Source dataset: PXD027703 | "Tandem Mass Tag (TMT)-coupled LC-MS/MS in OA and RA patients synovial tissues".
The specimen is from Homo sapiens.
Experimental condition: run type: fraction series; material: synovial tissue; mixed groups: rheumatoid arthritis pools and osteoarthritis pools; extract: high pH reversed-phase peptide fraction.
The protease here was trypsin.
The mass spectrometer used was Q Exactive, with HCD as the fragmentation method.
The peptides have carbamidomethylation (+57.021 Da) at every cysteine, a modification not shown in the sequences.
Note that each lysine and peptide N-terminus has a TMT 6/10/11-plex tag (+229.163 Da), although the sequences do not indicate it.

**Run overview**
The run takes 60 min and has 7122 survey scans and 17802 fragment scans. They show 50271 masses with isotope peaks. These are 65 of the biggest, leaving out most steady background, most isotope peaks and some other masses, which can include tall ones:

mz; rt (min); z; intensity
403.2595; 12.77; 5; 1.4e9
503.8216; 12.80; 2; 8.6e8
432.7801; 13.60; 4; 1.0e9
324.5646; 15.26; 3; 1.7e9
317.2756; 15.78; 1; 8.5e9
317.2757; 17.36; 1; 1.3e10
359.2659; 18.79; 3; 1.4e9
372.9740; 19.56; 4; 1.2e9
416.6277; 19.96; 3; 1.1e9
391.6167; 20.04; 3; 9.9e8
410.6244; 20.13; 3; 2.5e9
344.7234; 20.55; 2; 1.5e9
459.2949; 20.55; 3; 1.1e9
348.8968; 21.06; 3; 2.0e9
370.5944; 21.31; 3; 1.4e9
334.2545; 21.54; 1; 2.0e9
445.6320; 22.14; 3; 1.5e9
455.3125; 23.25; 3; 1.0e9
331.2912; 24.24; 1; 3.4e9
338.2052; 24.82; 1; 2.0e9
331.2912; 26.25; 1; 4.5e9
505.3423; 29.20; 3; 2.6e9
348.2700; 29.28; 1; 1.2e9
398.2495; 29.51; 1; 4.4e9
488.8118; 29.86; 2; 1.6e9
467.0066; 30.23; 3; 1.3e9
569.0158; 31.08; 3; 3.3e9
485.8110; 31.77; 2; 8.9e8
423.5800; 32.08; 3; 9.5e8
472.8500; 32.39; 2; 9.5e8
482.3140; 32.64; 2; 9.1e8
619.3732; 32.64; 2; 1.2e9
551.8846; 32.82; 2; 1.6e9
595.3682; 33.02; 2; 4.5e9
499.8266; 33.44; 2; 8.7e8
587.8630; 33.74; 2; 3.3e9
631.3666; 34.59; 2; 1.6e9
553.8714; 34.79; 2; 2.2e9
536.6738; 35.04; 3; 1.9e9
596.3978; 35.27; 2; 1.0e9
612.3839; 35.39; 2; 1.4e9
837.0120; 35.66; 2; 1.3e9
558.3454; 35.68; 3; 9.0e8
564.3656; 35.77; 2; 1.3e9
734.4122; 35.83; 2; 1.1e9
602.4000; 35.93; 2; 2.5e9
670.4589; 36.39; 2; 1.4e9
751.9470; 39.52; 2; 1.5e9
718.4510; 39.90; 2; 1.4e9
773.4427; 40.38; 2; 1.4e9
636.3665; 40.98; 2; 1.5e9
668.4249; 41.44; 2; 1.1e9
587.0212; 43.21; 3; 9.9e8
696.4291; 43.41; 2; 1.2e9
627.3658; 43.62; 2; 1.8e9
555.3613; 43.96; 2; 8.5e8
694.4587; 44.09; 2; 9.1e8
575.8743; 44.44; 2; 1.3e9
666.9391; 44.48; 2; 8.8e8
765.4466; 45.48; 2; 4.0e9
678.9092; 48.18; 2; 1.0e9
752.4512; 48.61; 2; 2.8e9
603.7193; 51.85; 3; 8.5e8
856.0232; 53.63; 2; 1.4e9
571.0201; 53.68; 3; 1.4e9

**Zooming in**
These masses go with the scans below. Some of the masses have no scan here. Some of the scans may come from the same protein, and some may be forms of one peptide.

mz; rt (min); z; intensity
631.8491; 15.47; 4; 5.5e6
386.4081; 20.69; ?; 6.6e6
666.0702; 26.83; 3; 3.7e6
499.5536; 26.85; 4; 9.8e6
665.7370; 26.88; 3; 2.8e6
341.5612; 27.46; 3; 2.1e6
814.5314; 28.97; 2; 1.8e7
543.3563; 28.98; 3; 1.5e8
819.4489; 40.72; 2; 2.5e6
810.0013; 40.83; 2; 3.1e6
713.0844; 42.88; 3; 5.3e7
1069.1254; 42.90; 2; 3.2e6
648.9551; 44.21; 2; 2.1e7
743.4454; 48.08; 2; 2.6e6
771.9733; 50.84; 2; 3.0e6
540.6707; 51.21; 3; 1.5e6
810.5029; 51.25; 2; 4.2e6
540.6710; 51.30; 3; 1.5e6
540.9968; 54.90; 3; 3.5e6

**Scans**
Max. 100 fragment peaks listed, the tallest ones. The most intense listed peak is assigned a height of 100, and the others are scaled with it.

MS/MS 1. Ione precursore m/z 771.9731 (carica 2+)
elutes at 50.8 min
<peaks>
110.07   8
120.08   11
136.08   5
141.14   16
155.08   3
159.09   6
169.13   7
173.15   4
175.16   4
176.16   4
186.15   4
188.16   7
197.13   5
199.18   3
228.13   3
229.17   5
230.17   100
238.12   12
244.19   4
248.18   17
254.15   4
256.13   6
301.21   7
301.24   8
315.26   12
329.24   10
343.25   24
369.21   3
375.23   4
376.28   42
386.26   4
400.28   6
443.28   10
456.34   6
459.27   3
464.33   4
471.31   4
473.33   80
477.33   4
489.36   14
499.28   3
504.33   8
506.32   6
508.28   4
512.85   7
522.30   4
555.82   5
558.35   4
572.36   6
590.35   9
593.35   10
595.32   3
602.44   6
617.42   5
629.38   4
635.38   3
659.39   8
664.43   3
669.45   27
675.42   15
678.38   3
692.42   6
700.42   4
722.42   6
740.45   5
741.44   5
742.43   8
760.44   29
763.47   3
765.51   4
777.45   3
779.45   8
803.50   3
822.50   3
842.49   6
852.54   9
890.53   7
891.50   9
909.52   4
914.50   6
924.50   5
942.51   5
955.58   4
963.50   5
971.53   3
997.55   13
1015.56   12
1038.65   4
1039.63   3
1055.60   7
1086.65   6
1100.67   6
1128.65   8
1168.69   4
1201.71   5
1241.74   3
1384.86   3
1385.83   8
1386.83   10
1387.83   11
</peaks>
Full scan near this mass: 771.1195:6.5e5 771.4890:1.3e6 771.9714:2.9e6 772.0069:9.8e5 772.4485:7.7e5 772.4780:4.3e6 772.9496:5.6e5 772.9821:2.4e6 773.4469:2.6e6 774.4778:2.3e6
Plausible peptides:
#1 VNPLSWIQK [90%]
Protein: Disco-interacting protein 2 homolog C (DIP2C, Q9Y2E4)
Ion assignments: 159.09: immonium W; 230.17: tag ion; 301.24: a1; 329.24: b1; 376.28: y1; 443.28: b2; 504.33: y2; 617.42: y3; 740.45: b5; 763.47: precursor-NH3(2+); 803.50: y4; 890.53: y5; 1039.63: b7; 1100.67: y7
Apparently also in the isolation window: AVASAAAALVLK, charge 2, m/z 772.00; its peaks: 400.28: b2; 471.31: b3; 489.36: y2; 558.35: b4; 629.38: b5; 700.42: b6; 842.49: b8; 955.58: b9

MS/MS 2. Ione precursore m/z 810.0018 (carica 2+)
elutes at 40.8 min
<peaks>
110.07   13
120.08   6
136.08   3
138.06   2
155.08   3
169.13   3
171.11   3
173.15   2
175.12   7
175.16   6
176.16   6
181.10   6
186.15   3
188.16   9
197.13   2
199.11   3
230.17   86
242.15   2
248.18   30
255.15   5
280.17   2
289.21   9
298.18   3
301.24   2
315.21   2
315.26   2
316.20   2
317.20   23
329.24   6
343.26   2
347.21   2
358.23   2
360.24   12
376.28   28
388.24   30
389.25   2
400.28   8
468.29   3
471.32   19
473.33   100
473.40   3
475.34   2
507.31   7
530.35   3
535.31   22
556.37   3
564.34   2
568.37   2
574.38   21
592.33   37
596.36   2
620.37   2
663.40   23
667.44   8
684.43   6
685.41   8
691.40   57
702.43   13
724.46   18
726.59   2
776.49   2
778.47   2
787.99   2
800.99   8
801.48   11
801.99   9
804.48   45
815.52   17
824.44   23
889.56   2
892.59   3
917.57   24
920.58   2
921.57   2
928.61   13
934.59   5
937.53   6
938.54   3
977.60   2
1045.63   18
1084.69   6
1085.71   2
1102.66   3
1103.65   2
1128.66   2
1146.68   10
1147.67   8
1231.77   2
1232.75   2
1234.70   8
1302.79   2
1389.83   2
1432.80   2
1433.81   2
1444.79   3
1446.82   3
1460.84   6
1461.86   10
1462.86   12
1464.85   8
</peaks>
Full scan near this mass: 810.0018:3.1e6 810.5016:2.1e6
Plausible peptides:
#1 SAFGVILQTPK [99%]
Protein: Splicing factor 3B subunit 4 (SF3B4, Q15427)
Ion assignments: 120.08: immonium F; 171.11: TP-CO internal; 181.10: TP-H2O internal; 199.11: TP internal; 230.17: tag ion; 242.15: LQ internal; 289.21: a1; 317.20: b1; 360.24: a2; 376.28: y1; 388.24: b2; 473.33: y2; 507.31: a3; 535.31: b3; 556.37: y3-H2O; 574.38: y3; 592.33: b4; 663.40: a5; 684.43: y4-H2O; 685.41: y4-NH3; 691.40: b5; 702.43: y4; 776.49: a6; 800.99: precursor-H2O(2+); 804.48: b6; 815.52: y5; 917.57: b7; 928.61: y6; 1045.63: b8; 1084.69: y8; 1128.66: b9-H2O; 1146.68: b9; 1231.77: y9; 1302.79: y10

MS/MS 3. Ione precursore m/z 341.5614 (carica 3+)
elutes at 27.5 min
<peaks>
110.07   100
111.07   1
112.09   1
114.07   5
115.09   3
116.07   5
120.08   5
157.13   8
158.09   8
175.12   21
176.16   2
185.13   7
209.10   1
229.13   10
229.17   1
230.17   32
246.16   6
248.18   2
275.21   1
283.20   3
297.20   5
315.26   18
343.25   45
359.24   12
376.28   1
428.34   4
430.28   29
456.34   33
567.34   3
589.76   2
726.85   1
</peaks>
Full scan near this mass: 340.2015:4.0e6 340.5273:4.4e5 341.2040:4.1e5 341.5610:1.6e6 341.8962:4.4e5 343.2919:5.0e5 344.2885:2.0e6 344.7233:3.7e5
Plausible peptides:
#1 LLHAIAR [55%]
#2 ILHALAR [20%]
#3 LLHALAR [20%]
Mass alone cannot separate the I and L versions.
Protein: Endoplasmic reticulum aminopeptidase 2 (ERAP2, Q6P179) (or a close relative)
Ion assignments under the best match: 110.07: immonium H; 112.09: immonium R-NH3; 157.13: AI-CO internal; 158.09: y1-NH3; 175.12: y1; 185.13: AI internal; 209.10: HA internal; 229.13: y2-NH3; 230.17: tag ion; 246.16: y2; 297.20: b3(2+); 315.26: a1; 343.25: b1; 359.24: y3; 428.34: a2; 430.28: y4; 456.34: b2; 567.34: y5

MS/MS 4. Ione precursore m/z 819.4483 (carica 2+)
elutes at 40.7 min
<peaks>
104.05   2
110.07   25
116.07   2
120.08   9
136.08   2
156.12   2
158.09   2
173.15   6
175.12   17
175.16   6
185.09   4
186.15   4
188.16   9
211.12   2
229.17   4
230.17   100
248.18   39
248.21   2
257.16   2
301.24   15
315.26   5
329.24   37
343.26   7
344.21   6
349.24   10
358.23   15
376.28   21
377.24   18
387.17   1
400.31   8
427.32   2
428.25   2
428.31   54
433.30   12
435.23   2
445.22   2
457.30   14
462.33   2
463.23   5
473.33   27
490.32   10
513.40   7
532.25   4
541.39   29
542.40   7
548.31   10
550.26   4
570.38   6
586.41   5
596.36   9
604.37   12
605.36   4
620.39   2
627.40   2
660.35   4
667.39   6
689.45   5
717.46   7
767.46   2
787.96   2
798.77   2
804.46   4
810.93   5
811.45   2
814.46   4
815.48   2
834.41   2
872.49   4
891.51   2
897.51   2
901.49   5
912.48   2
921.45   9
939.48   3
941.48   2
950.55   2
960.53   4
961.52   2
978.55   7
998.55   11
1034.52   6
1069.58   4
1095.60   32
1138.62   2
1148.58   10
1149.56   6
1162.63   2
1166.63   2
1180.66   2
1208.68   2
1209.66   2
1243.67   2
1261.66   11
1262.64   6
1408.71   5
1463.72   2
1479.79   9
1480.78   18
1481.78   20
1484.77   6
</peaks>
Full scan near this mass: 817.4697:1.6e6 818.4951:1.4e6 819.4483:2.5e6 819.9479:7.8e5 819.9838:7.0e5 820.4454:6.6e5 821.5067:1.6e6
Plausible peptides:
#1 FLNLSSSPSMAVR [99%]
Protein: MMS19 nucleotide excision repair protein homolog (MMS19, Q96T76)
Ion assignments: 104.05: immonium M; 120.08: immonium F; 158.09: y1-NH3; 175.12: y1; 230.17: tag ion; 257.16: y2-NH3; 349.24: a1; 377.24: b1; 462.33: a2; 490.32: b2; 604.37: b3; 660.35: y6; 689.45: a4; 717.46: b4; 810.93: precursor-NH3(2+); 834.41: y8; 891.51: b6; 921.45: y9; 950.55: a7; 960.53: b7-H2O; 961.52: b7-NH3; 978.55: b7; 1034.52: y10; 1148.58: y11; 1162.63: b9; 1261.66: y12

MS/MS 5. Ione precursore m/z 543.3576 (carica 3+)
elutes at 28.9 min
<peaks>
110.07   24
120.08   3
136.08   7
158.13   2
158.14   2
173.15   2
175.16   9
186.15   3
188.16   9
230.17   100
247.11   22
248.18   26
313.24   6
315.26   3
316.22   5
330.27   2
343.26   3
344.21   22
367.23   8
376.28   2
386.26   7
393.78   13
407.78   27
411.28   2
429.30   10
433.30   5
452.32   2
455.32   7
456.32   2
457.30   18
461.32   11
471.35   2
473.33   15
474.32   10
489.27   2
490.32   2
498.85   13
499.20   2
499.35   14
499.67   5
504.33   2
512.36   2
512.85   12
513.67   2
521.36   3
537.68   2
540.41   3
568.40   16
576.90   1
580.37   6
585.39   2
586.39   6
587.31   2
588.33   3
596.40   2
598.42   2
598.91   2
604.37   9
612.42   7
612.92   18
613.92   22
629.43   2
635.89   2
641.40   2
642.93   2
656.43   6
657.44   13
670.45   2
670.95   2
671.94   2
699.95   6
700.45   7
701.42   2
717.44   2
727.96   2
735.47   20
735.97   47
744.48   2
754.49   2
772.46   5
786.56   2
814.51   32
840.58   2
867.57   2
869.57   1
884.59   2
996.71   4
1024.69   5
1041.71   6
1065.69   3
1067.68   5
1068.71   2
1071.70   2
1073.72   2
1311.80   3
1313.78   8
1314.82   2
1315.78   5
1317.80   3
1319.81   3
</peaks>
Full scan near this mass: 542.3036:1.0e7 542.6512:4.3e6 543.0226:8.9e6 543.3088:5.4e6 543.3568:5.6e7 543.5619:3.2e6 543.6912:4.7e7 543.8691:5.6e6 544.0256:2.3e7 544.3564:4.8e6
Plausible peptides:
#1 NLKPIKPM [98%]
Protein: Phosphoglycerate mutase 1 (PGAM1, P18669) (or a close relative)
Ion assignments: 230.17: tag ion; 247.11: y2; 316.22: a1; 344.21: b1; 407.78: b3(2+); 429.30: a2; 457.30: b2; 504.33: b5-NH3(2+); 512.85: b5(2+); 537.68: precursor-NH3(3+); 568.40: LKP internal; 586.39: y6(2+); 604.37: y3; 642.93: y7(2+); 786.56: a3; 814.51: y5; 1024.69: b5

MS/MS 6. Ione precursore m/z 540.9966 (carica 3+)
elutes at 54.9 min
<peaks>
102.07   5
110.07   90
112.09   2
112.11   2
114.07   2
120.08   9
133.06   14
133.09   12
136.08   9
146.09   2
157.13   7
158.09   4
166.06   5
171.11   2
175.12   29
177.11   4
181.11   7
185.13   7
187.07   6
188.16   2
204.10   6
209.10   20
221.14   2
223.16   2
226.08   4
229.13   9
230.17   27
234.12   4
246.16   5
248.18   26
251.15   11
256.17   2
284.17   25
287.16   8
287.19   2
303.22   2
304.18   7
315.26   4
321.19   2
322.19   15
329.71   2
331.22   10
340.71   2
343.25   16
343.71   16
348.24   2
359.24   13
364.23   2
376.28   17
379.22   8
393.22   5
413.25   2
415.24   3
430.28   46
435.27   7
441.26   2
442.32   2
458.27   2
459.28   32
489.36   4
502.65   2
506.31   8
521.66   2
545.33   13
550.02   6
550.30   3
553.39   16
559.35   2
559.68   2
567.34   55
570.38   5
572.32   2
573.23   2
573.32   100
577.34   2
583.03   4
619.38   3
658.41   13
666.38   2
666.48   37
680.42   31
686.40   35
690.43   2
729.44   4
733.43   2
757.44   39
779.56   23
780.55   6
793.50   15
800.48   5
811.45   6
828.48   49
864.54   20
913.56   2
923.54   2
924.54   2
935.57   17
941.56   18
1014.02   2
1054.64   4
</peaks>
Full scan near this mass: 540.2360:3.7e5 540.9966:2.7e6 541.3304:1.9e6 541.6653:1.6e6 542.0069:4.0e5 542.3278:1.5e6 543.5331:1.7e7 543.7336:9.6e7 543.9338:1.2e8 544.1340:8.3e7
Plausible peptides:
#1 TQNLAALLHAIAR [99%]
Protein: Endoplasmic reticulum aminopeptidase 2 (ERAP2, Q6P179)
Ion assignments: 110.07: immonium H; 112.09: immonium R-NH3; 157.13: LA-CO internal; 158.09: y1-NH3; 175.12: y1; 181.11: HA-CO internal; 185.13: LA internal; 209.10: HA internal; 223.16: LH-CO internal; 229.13: y2-NH3; 230.17: tag ion; 246.16: y2; 251.15: LH internal; 256.17: LAA internal; 284.17: y5(2+); 303.22: a1; 322.19: LHA internal; 331.22: b1; 340.71: y6(2+); 359.24: y3; 364.23: LLH internal; 393.22: HAIA internal; 413.25: y4-NH3; 430.28: y4; 435.27: ALLH internal; 441.26: b2-H2O; 459.28: b2; 545.33: a3; 567.34: y5; 573.32: b3; 658.41: a4; 680.42: y6; 686.40: b4; 757.44: b5; 793.50: y7; 800.48: a6; 811.45: b6-NH3; 828.48: b6; 864.54: y8; 935.57: y9; 941.56: b7; 1054.64: b8

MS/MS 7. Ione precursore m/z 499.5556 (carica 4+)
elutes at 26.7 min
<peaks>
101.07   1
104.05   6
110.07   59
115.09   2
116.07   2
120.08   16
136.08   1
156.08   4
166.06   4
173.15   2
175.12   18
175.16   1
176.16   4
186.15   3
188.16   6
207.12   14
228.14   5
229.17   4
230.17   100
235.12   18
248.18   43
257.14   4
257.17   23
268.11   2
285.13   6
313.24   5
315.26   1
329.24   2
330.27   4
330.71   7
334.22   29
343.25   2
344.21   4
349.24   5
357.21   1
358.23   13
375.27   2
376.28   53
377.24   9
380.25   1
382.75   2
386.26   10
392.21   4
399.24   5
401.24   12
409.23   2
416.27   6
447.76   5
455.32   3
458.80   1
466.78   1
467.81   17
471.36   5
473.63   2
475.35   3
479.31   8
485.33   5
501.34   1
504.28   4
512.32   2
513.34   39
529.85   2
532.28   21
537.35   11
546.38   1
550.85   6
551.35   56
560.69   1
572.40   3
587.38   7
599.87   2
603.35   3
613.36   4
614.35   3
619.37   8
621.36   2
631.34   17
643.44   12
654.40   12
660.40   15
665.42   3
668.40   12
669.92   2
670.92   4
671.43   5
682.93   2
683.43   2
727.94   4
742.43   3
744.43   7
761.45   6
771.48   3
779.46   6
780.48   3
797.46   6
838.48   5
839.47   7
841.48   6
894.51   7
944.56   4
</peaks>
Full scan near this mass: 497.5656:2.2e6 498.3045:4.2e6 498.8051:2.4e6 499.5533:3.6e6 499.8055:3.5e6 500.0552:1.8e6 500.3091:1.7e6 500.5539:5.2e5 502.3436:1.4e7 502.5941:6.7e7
Plausible peptides:
#1 NGMVLKPHFHK [99%]
Protein: Large ribosomal subunit protein eL13 (RPL13, P26373)
Ion assignments: 104.05: immonium M; 110.07: immonium H; 120.08: immonium F; 207.12: PH-CO internal; 230.17: tag ion; 235.12: PH internal; 257.14: HF-CO internal; 257.17: y2(2+); 285.13: HF internal; 330.71: y3(2+); 344.21: b1; 376.28: y1; 399.24: y4(2+); 401.24: b2; 447.76: y5(2+); 504.28: a3; 513.34: y2; 532.28: b3; 551.35: b6(2+); 599.87: b7(2+); 603.35: a4; 631.34: b4; 660.40: y3; 668.40: b8(2+); 682.93: y7(2+); 683.43: y7(2+) 13C; 744.43: b5; 797.46: y4; 894.51: y5

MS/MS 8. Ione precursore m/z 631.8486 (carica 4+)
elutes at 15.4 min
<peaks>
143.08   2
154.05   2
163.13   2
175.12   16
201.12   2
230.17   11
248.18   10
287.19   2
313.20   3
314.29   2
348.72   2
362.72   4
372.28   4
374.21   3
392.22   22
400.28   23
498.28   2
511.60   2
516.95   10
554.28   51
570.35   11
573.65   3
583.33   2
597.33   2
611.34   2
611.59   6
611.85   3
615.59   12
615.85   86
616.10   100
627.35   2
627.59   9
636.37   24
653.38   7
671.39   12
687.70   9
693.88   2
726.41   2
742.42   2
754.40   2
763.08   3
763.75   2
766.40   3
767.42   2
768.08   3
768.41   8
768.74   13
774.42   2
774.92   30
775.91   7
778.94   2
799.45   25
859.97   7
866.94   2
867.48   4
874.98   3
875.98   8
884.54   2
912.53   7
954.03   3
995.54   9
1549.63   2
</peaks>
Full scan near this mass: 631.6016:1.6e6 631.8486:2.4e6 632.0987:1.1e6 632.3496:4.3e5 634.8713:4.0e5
Plausible peptides: no confident match

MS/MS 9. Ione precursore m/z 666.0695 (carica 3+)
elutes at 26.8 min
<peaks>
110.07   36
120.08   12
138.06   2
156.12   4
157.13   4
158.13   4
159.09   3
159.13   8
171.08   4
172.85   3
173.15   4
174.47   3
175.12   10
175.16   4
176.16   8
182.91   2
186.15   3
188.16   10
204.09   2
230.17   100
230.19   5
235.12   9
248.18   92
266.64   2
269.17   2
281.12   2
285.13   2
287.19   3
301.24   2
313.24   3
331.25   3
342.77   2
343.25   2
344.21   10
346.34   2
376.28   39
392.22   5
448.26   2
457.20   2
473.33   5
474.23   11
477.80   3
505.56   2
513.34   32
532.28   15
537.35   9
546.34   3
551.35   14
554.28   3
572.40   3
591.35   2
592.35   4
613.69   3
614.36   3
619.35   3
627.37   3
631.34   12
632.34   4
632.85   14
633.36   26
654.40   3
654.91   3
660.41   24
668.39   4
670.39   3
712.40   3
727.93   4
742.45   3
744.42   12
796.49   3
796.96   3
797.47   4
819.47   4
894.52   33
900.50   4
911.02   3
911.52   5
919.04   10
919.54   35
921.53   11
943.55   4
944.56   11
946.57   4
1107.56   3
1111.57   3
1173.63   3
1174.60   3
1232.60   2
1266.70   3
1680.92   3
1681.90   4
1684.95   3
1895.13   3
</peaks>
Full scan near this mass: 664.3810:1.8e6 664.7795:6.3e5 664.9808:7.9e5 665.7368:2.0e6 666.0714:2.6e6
Plausible peptides:
#1 NGMVLKPHFHK with an M+1 precursor [99%]
Protein: Large ribosomal subunit protein eL13 (RPL13, P26373)
Ion assignments: 110.07: immonium H; 120.08: immonium F; 230.17: tag ion; 344.21: b1; 376.28: y1; 513.34: y2; 532.28: b3; 551.35: b6(2+); 631.34: b4; 660.41: y3; 744.42: b5; 797.47: y4; 894.52: y5

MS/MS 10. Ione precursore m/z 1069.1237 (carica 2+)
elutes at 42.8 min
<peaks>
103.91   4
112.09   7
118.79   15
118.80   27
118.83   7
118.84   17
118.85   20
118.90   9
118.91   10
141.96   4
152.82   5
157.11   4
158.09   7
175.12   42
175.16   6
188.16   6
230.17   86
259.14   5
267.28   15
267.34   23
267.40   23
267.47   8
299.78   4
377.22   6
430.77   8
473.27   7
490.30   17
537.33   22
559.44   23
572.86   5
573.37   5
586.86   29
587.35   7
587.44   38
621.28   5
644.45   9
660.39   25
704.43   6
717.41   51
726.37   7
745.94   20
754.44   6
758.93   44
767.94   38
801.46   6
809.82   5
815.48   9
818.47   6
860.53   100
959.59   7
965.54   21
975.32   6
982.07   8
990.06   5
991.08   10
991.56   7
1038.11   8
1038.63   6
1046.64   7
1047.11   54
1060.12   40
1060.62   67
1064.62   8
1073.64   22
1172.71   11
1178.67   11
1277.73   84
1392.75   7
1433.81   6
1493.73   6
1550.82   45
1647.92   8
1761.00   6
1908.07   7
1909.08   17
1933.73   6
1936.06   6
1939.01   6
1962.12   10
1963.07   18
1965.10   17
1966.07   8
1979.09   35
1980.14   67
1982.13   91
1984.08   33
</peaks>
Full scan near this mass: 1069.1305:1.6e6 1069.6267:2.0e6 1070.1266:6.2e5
Plausible peptides:
#1 KGTDVNVFNTILTTR [99%]
Protein: Annexin A1 (ANXA1, P04083)
Ion assignments: 112.09: immonium R-NH3; 157.11: y1-H2O; 158.09: y1-NH3; 175.12: y1; 230.17: tag ion; 259.14: y2-NH3; 377.22: y3; 473.27: y4-NH3; 490.30: y4; 559.44: a1; 586.86: b7(2+); 587.44: b1; 644.45: b2; 660.39: b8(2+); 704.43: y6; 717.41: b9(2+); 758.93: b10-H2O(2+); 767.94: b10(2+); 801.46: y7-NH3; 815.48: b11-H2O(2+); 818.47: y7; 860.53: b4; 959.59: b5; 965.54: y8; 982.07: b14(2+); 1060.12: precursor-H2O(2+); 1060.62: precursor-NH3(2+); 1064.62: y9; 1073.64: b6; 1172.71: b7; 1178.67: y10; 1277.73: y11; 1392.75: y12; 1433.81: b9; 1550.82: y14; 1647.92: b11; 1761.00: b12

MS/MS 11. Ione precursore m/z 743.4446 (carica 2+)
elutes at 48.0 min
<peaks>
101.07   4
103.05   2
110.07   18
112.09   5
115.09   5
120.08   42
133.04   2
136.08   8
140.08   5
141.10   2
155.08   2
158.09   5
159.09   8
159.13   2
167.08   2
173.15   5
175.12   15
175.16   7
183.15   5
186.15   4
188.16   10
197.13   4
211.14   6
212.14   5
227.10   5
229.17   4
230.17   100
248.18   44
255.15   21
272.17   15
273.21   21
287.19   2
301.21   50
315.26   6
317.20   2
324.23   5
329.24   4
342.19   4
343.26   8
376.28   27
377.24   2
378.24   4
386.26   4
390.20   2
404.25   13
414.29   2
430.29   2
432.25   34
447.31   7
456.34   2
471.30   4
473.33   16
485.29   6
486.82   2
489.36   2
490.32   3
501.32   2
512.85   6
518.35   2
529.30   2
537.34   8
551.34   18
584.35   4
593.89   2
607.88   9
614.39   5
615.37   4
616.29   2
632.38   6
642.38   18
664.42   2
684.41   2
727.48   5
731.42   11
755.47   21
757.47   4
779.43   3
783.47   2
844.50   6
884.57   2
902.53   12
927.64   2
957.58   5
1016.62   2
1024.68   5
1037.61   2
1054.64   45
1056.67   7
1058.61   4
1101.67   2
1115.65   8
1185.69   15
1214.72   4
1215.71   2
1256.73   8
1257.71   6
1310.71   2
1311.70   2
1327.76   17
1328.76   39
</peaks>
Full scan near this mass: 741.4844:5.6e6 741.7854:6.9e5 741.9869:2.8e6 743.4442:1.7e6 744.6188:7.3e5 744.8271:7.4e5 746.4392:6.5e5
Plausible peptides:
#1 AMPLIFVGGVPR [99%]
Protein: Protein-tyrosine sulfotransferase 2 (TPST2, O60704)
Ion assignments: 112.09: immonium R-NH3; 120.08: immonium F; 158.09: y1-NH3; 175.12: y1; 183.15: PL-CO internal; 197.13: VP internal; 211.14: PL internal; 230.17: tag ion; 255.15: y2-NH3; 272.17: y2; 273.21: a1; 301.21: b1; 324.23: PLI internal; 342.19: MPL internal; 404.25: a2; 432.25: b2; 471.30: PLIF internal; 485.29: y5; 529.30: b3; 584.35: y6; 614.39: a4; 642.38: b4; 727.48: a5; 731.42: y7; 755.47: b5; 844.50: y8; 902.53: b6; 957.58: y9; 1037.61: y10-NH3; 1054.64: y10; 1058.61: b8; 1115.65: b9; 1185.69: y11; 1214.72: b10

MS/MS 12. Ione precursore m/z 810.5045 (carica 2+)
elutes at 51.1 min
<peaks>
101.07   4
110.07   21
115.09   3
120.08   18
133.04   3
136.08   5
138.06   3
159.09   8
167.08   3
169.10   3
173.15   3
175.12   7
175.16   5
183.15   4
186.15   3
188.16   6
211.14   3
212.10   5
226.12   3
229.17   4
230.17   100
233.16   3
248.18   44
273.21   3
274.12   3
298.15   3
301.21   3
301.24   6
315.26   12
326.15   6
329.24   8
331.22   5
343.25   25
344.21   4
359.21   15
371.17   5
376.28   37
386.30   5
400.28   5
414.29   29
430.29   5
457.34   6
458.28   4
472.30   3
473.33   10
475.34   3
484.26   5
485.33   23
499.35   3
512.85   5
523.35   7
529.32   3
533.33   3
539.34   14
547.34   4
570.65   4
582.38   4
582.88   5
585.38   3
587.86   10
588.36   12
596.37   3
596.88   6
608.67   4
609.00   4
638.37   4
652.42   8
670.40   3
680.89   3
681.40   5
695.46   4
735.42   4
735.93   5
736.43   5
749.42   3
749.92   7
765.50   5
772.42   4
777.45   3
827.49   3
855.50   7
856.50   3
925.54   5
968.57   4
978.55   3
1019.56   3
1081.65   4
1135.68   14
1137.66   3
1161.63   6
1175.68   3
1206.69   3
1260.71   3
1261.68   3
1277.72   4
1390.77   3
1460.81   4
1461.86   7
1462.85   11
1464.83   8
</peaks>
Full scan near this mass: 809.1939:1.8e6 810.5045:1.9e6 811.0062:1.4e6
Plausible peptides:
#1 LAAPICLLYK [99%]
Protein: Polyunsaturated fatty acid 5-lipoxygenase (ALOX5, P09917)
Ion assignments: 133.04: immonium C(cam); 136.08: immonium Y; 230.17: tag ion; 315.26: a1; 343.25: b1; 371.17: PIC internal; 376.28: y1; 386.30: a2; 414.29: b2; 484.26: PICL internal; 485.33: b3; 539.34: y2; 582.38: b4; 652.42: y3; 695.46: b5; 765.50: y4; 855.50: b6; 925.54: y5; 968.57: b7; 1081.65: b8; 1135.68: y7; 1206.69: y8; 1260.71: y9-NH3

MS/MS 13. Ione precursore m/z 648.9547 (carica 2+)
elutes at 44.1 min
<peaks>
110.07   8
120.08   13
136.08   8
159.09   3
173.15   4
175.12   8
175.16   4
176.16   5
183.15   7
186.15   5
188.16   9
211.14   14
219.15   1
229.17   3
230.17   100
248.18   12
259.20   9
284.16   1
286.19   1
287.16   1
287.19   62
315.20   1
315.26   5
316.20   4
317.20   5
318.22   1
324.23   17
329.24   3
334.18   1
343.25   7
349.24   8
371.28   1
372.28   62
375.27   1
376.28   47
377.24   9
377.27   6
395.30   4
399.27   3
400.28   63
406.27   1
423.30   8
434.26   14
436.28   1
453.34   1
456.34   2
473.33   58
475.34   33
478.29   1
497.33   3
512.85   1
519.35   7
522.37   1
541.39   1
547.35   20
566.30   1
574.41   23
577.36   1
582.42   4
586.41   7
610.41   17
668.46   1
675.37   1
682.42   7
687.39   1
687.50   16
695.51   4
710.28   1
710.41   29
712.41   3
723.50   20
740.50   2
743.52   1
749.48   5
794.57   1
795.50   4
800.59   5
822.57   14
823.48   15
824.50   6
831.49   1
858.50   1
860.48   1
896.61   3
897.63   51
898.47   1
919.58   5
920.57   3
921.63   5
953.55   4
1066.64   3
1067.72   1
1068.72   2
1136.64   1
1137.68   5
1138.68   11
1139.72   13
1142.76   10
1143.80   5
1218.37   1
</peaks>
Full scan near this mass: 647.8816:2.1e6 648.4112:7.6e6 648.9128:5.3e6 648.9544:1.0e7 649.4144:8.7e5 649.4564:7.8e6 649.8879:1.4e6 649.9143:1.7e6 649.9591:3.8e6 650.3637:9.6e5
Plausible peptides:
#1 GIPLLVVK [99%]
Protein: Endoplasmic reticulum aminopeptidase 2 (ERAP2, Q6P179)
Ion assignments: 183.15: IP-CO internal; 211.14: IP internal; 230.17: tag ion; 259.20: a1; 287.19: b1; 324.23: IPL internal; 372.28: a2; 376.28: y1; 400.28: b2; 423.30: PLLV internal; 475.34: y2; 497.33: b3; 522.37: PLLVV internal; 574.41: y3; 582.42: a4; 610.41: b4; 687.50: y4; 695.51: a5; 723.50: b5; 794.57: a6; 800.59: y5; 822.57: b6; 897.63: y6; 921.63: b7
Apparently also in the isolation window: FGLYLPK, charge 2, m/z 648.41; its peaks: 434.26: b2; 473.33: y2; 547.35: b3; 586.41: y3; 710.41: b4; 749.48: y4; 919.58: y6

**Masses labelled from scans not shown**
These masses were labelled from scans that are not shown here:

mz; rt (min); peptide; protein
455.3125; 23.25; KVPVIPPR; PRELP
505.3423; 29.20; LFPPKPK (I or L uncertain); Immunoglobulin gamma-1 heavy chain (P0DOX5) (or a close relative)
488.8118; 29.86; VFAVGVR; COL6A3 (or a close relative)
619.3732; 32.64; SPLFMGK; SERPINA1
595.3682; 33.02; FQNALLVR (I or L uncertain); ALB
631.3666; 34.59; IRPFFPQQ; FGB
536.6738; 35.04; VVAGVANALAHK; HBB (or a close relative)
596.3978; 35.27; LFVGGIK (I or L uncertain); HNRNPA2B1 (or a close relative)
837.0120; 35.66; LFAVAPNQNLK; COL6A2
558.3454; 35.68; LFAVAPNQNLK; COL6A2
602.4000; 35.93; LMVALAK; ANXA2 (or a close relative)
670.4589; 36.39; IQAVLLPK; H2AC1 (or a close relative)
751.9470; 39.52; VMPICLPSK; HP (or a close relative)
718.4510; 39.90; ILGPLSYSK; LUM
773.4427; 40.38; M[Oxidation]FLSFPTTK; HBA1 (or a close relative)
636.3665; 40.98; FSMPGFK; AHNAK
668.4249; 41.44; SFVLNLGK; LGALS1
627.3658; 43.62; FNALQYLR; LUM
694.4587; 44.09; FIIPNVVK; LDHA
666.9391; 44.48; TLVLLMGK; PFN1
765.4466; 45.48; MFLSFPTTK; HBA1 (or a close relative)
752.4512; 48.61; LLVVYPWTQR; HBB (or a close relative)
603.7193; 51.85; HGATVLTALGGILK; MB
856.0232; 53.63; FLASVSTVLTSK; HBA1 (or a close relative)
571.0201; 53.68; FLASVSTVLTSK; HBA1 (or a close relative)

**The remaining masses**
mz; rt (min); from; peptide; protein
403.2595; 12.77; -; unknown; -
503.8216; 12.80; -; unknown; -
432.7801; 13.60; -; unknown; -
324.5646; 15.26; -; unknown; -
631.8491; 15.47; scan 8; unknown; -
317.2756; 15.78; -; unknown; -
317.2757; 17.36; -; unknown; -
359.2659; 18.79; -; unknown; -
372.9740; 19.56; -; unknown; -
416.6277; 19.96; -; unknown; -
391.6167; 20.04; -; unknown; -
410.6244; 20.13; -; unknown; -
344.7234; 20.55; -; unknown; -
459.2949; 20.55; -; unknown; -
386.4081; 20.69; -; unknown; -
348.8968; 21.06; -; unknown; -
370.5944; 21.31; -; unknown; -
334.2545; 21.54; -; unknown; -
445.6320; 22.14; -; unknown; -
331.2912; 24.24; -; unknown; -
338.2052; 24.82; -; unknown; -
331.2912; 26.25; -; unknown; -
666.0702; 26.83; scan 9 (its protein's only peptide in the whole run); NGMVLKPHFHK with an M+1 precursor; RPL13 (rests on one peptide)
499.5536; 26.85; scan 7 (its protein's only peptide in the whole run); NGMVLKPHFHK; RPL13 (rests on one peptide)
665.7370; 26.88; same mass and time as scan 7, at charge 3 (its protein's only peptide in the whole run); NGMVLKPHFHK; RPL13 (rests on one peptide)
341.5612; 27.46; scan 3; LLHAIAR (I or L uncertain); ERAP2 (or a close relative)
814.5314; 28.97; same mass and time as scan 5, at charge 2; NLKPIKPM; PGAM1 (or a close relative)
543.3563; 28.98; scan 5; NLKPIKPM; PGAM1 (or a close relative)
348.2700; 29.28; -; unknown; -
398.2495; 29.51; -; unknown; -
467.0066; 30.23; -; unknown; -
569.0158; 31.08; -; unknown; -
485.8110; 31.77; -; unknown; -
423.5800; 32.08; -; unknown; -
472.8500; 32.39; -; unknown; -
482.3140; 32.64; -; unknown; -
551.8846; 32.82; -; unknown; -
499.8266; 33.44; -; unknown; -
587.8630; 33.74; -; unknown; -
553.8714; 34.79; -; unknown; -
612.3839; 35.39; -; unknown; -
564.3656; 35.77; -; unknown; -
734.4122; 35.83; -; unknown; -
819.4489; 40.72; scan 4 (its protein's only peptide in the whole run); FLNLSSSPSMAVR; MMS19 (rests on one peptide)
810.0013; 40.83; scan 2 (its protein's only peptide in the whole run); SAFGVILQTPK; SF3B4 (rests on one peptide)
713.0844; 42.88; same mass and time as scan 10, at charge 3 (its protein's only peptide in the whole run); KGTDVNVFNTILTTR; ANXA1 (rests on one peptide)
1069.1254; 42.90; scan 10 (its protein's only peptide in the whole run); KGTDVNVFNTILTTR; ANXA1 (rests on one peptide)
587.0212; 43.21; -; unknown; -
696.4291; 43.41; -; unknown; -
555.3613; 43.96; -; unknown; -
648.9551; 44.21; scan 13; GIPLLVVK; ERAP2
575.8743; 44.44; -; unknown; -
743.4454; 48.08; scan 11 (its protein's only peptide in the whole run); AMPLIFVGGVPR; TPST2 (rests on one peptide)
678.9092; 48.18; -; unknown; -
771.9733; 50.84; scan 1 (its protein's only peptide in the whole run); VNPLSWIQK; DIP2C (rests on one peptide)
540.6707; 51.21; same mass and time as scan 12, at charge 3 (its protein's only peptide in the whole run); LAAPICLLYK; ALOX5 (rests on one peptide)
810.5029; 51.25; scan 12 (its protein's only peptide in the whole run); LAAPICLLYK; ALOX5 (rests on one peptide)
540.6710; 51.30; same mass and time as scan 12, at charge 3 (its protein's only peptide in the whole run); LAAPICLLYK; ALOX5 (rests on one peptide)
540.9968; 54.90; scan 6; TQNLAALLHAIAR; ERAP2

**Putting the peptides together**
- Scans 3, 6 and 13: 3 peptides of Endoplasmic reticulum aminopeptidase 2 (ERAP2, Q6P179). These scans cover residues 546-553 and 852-864 of its 960 residues. 1 of the peptides could also come from a close relative.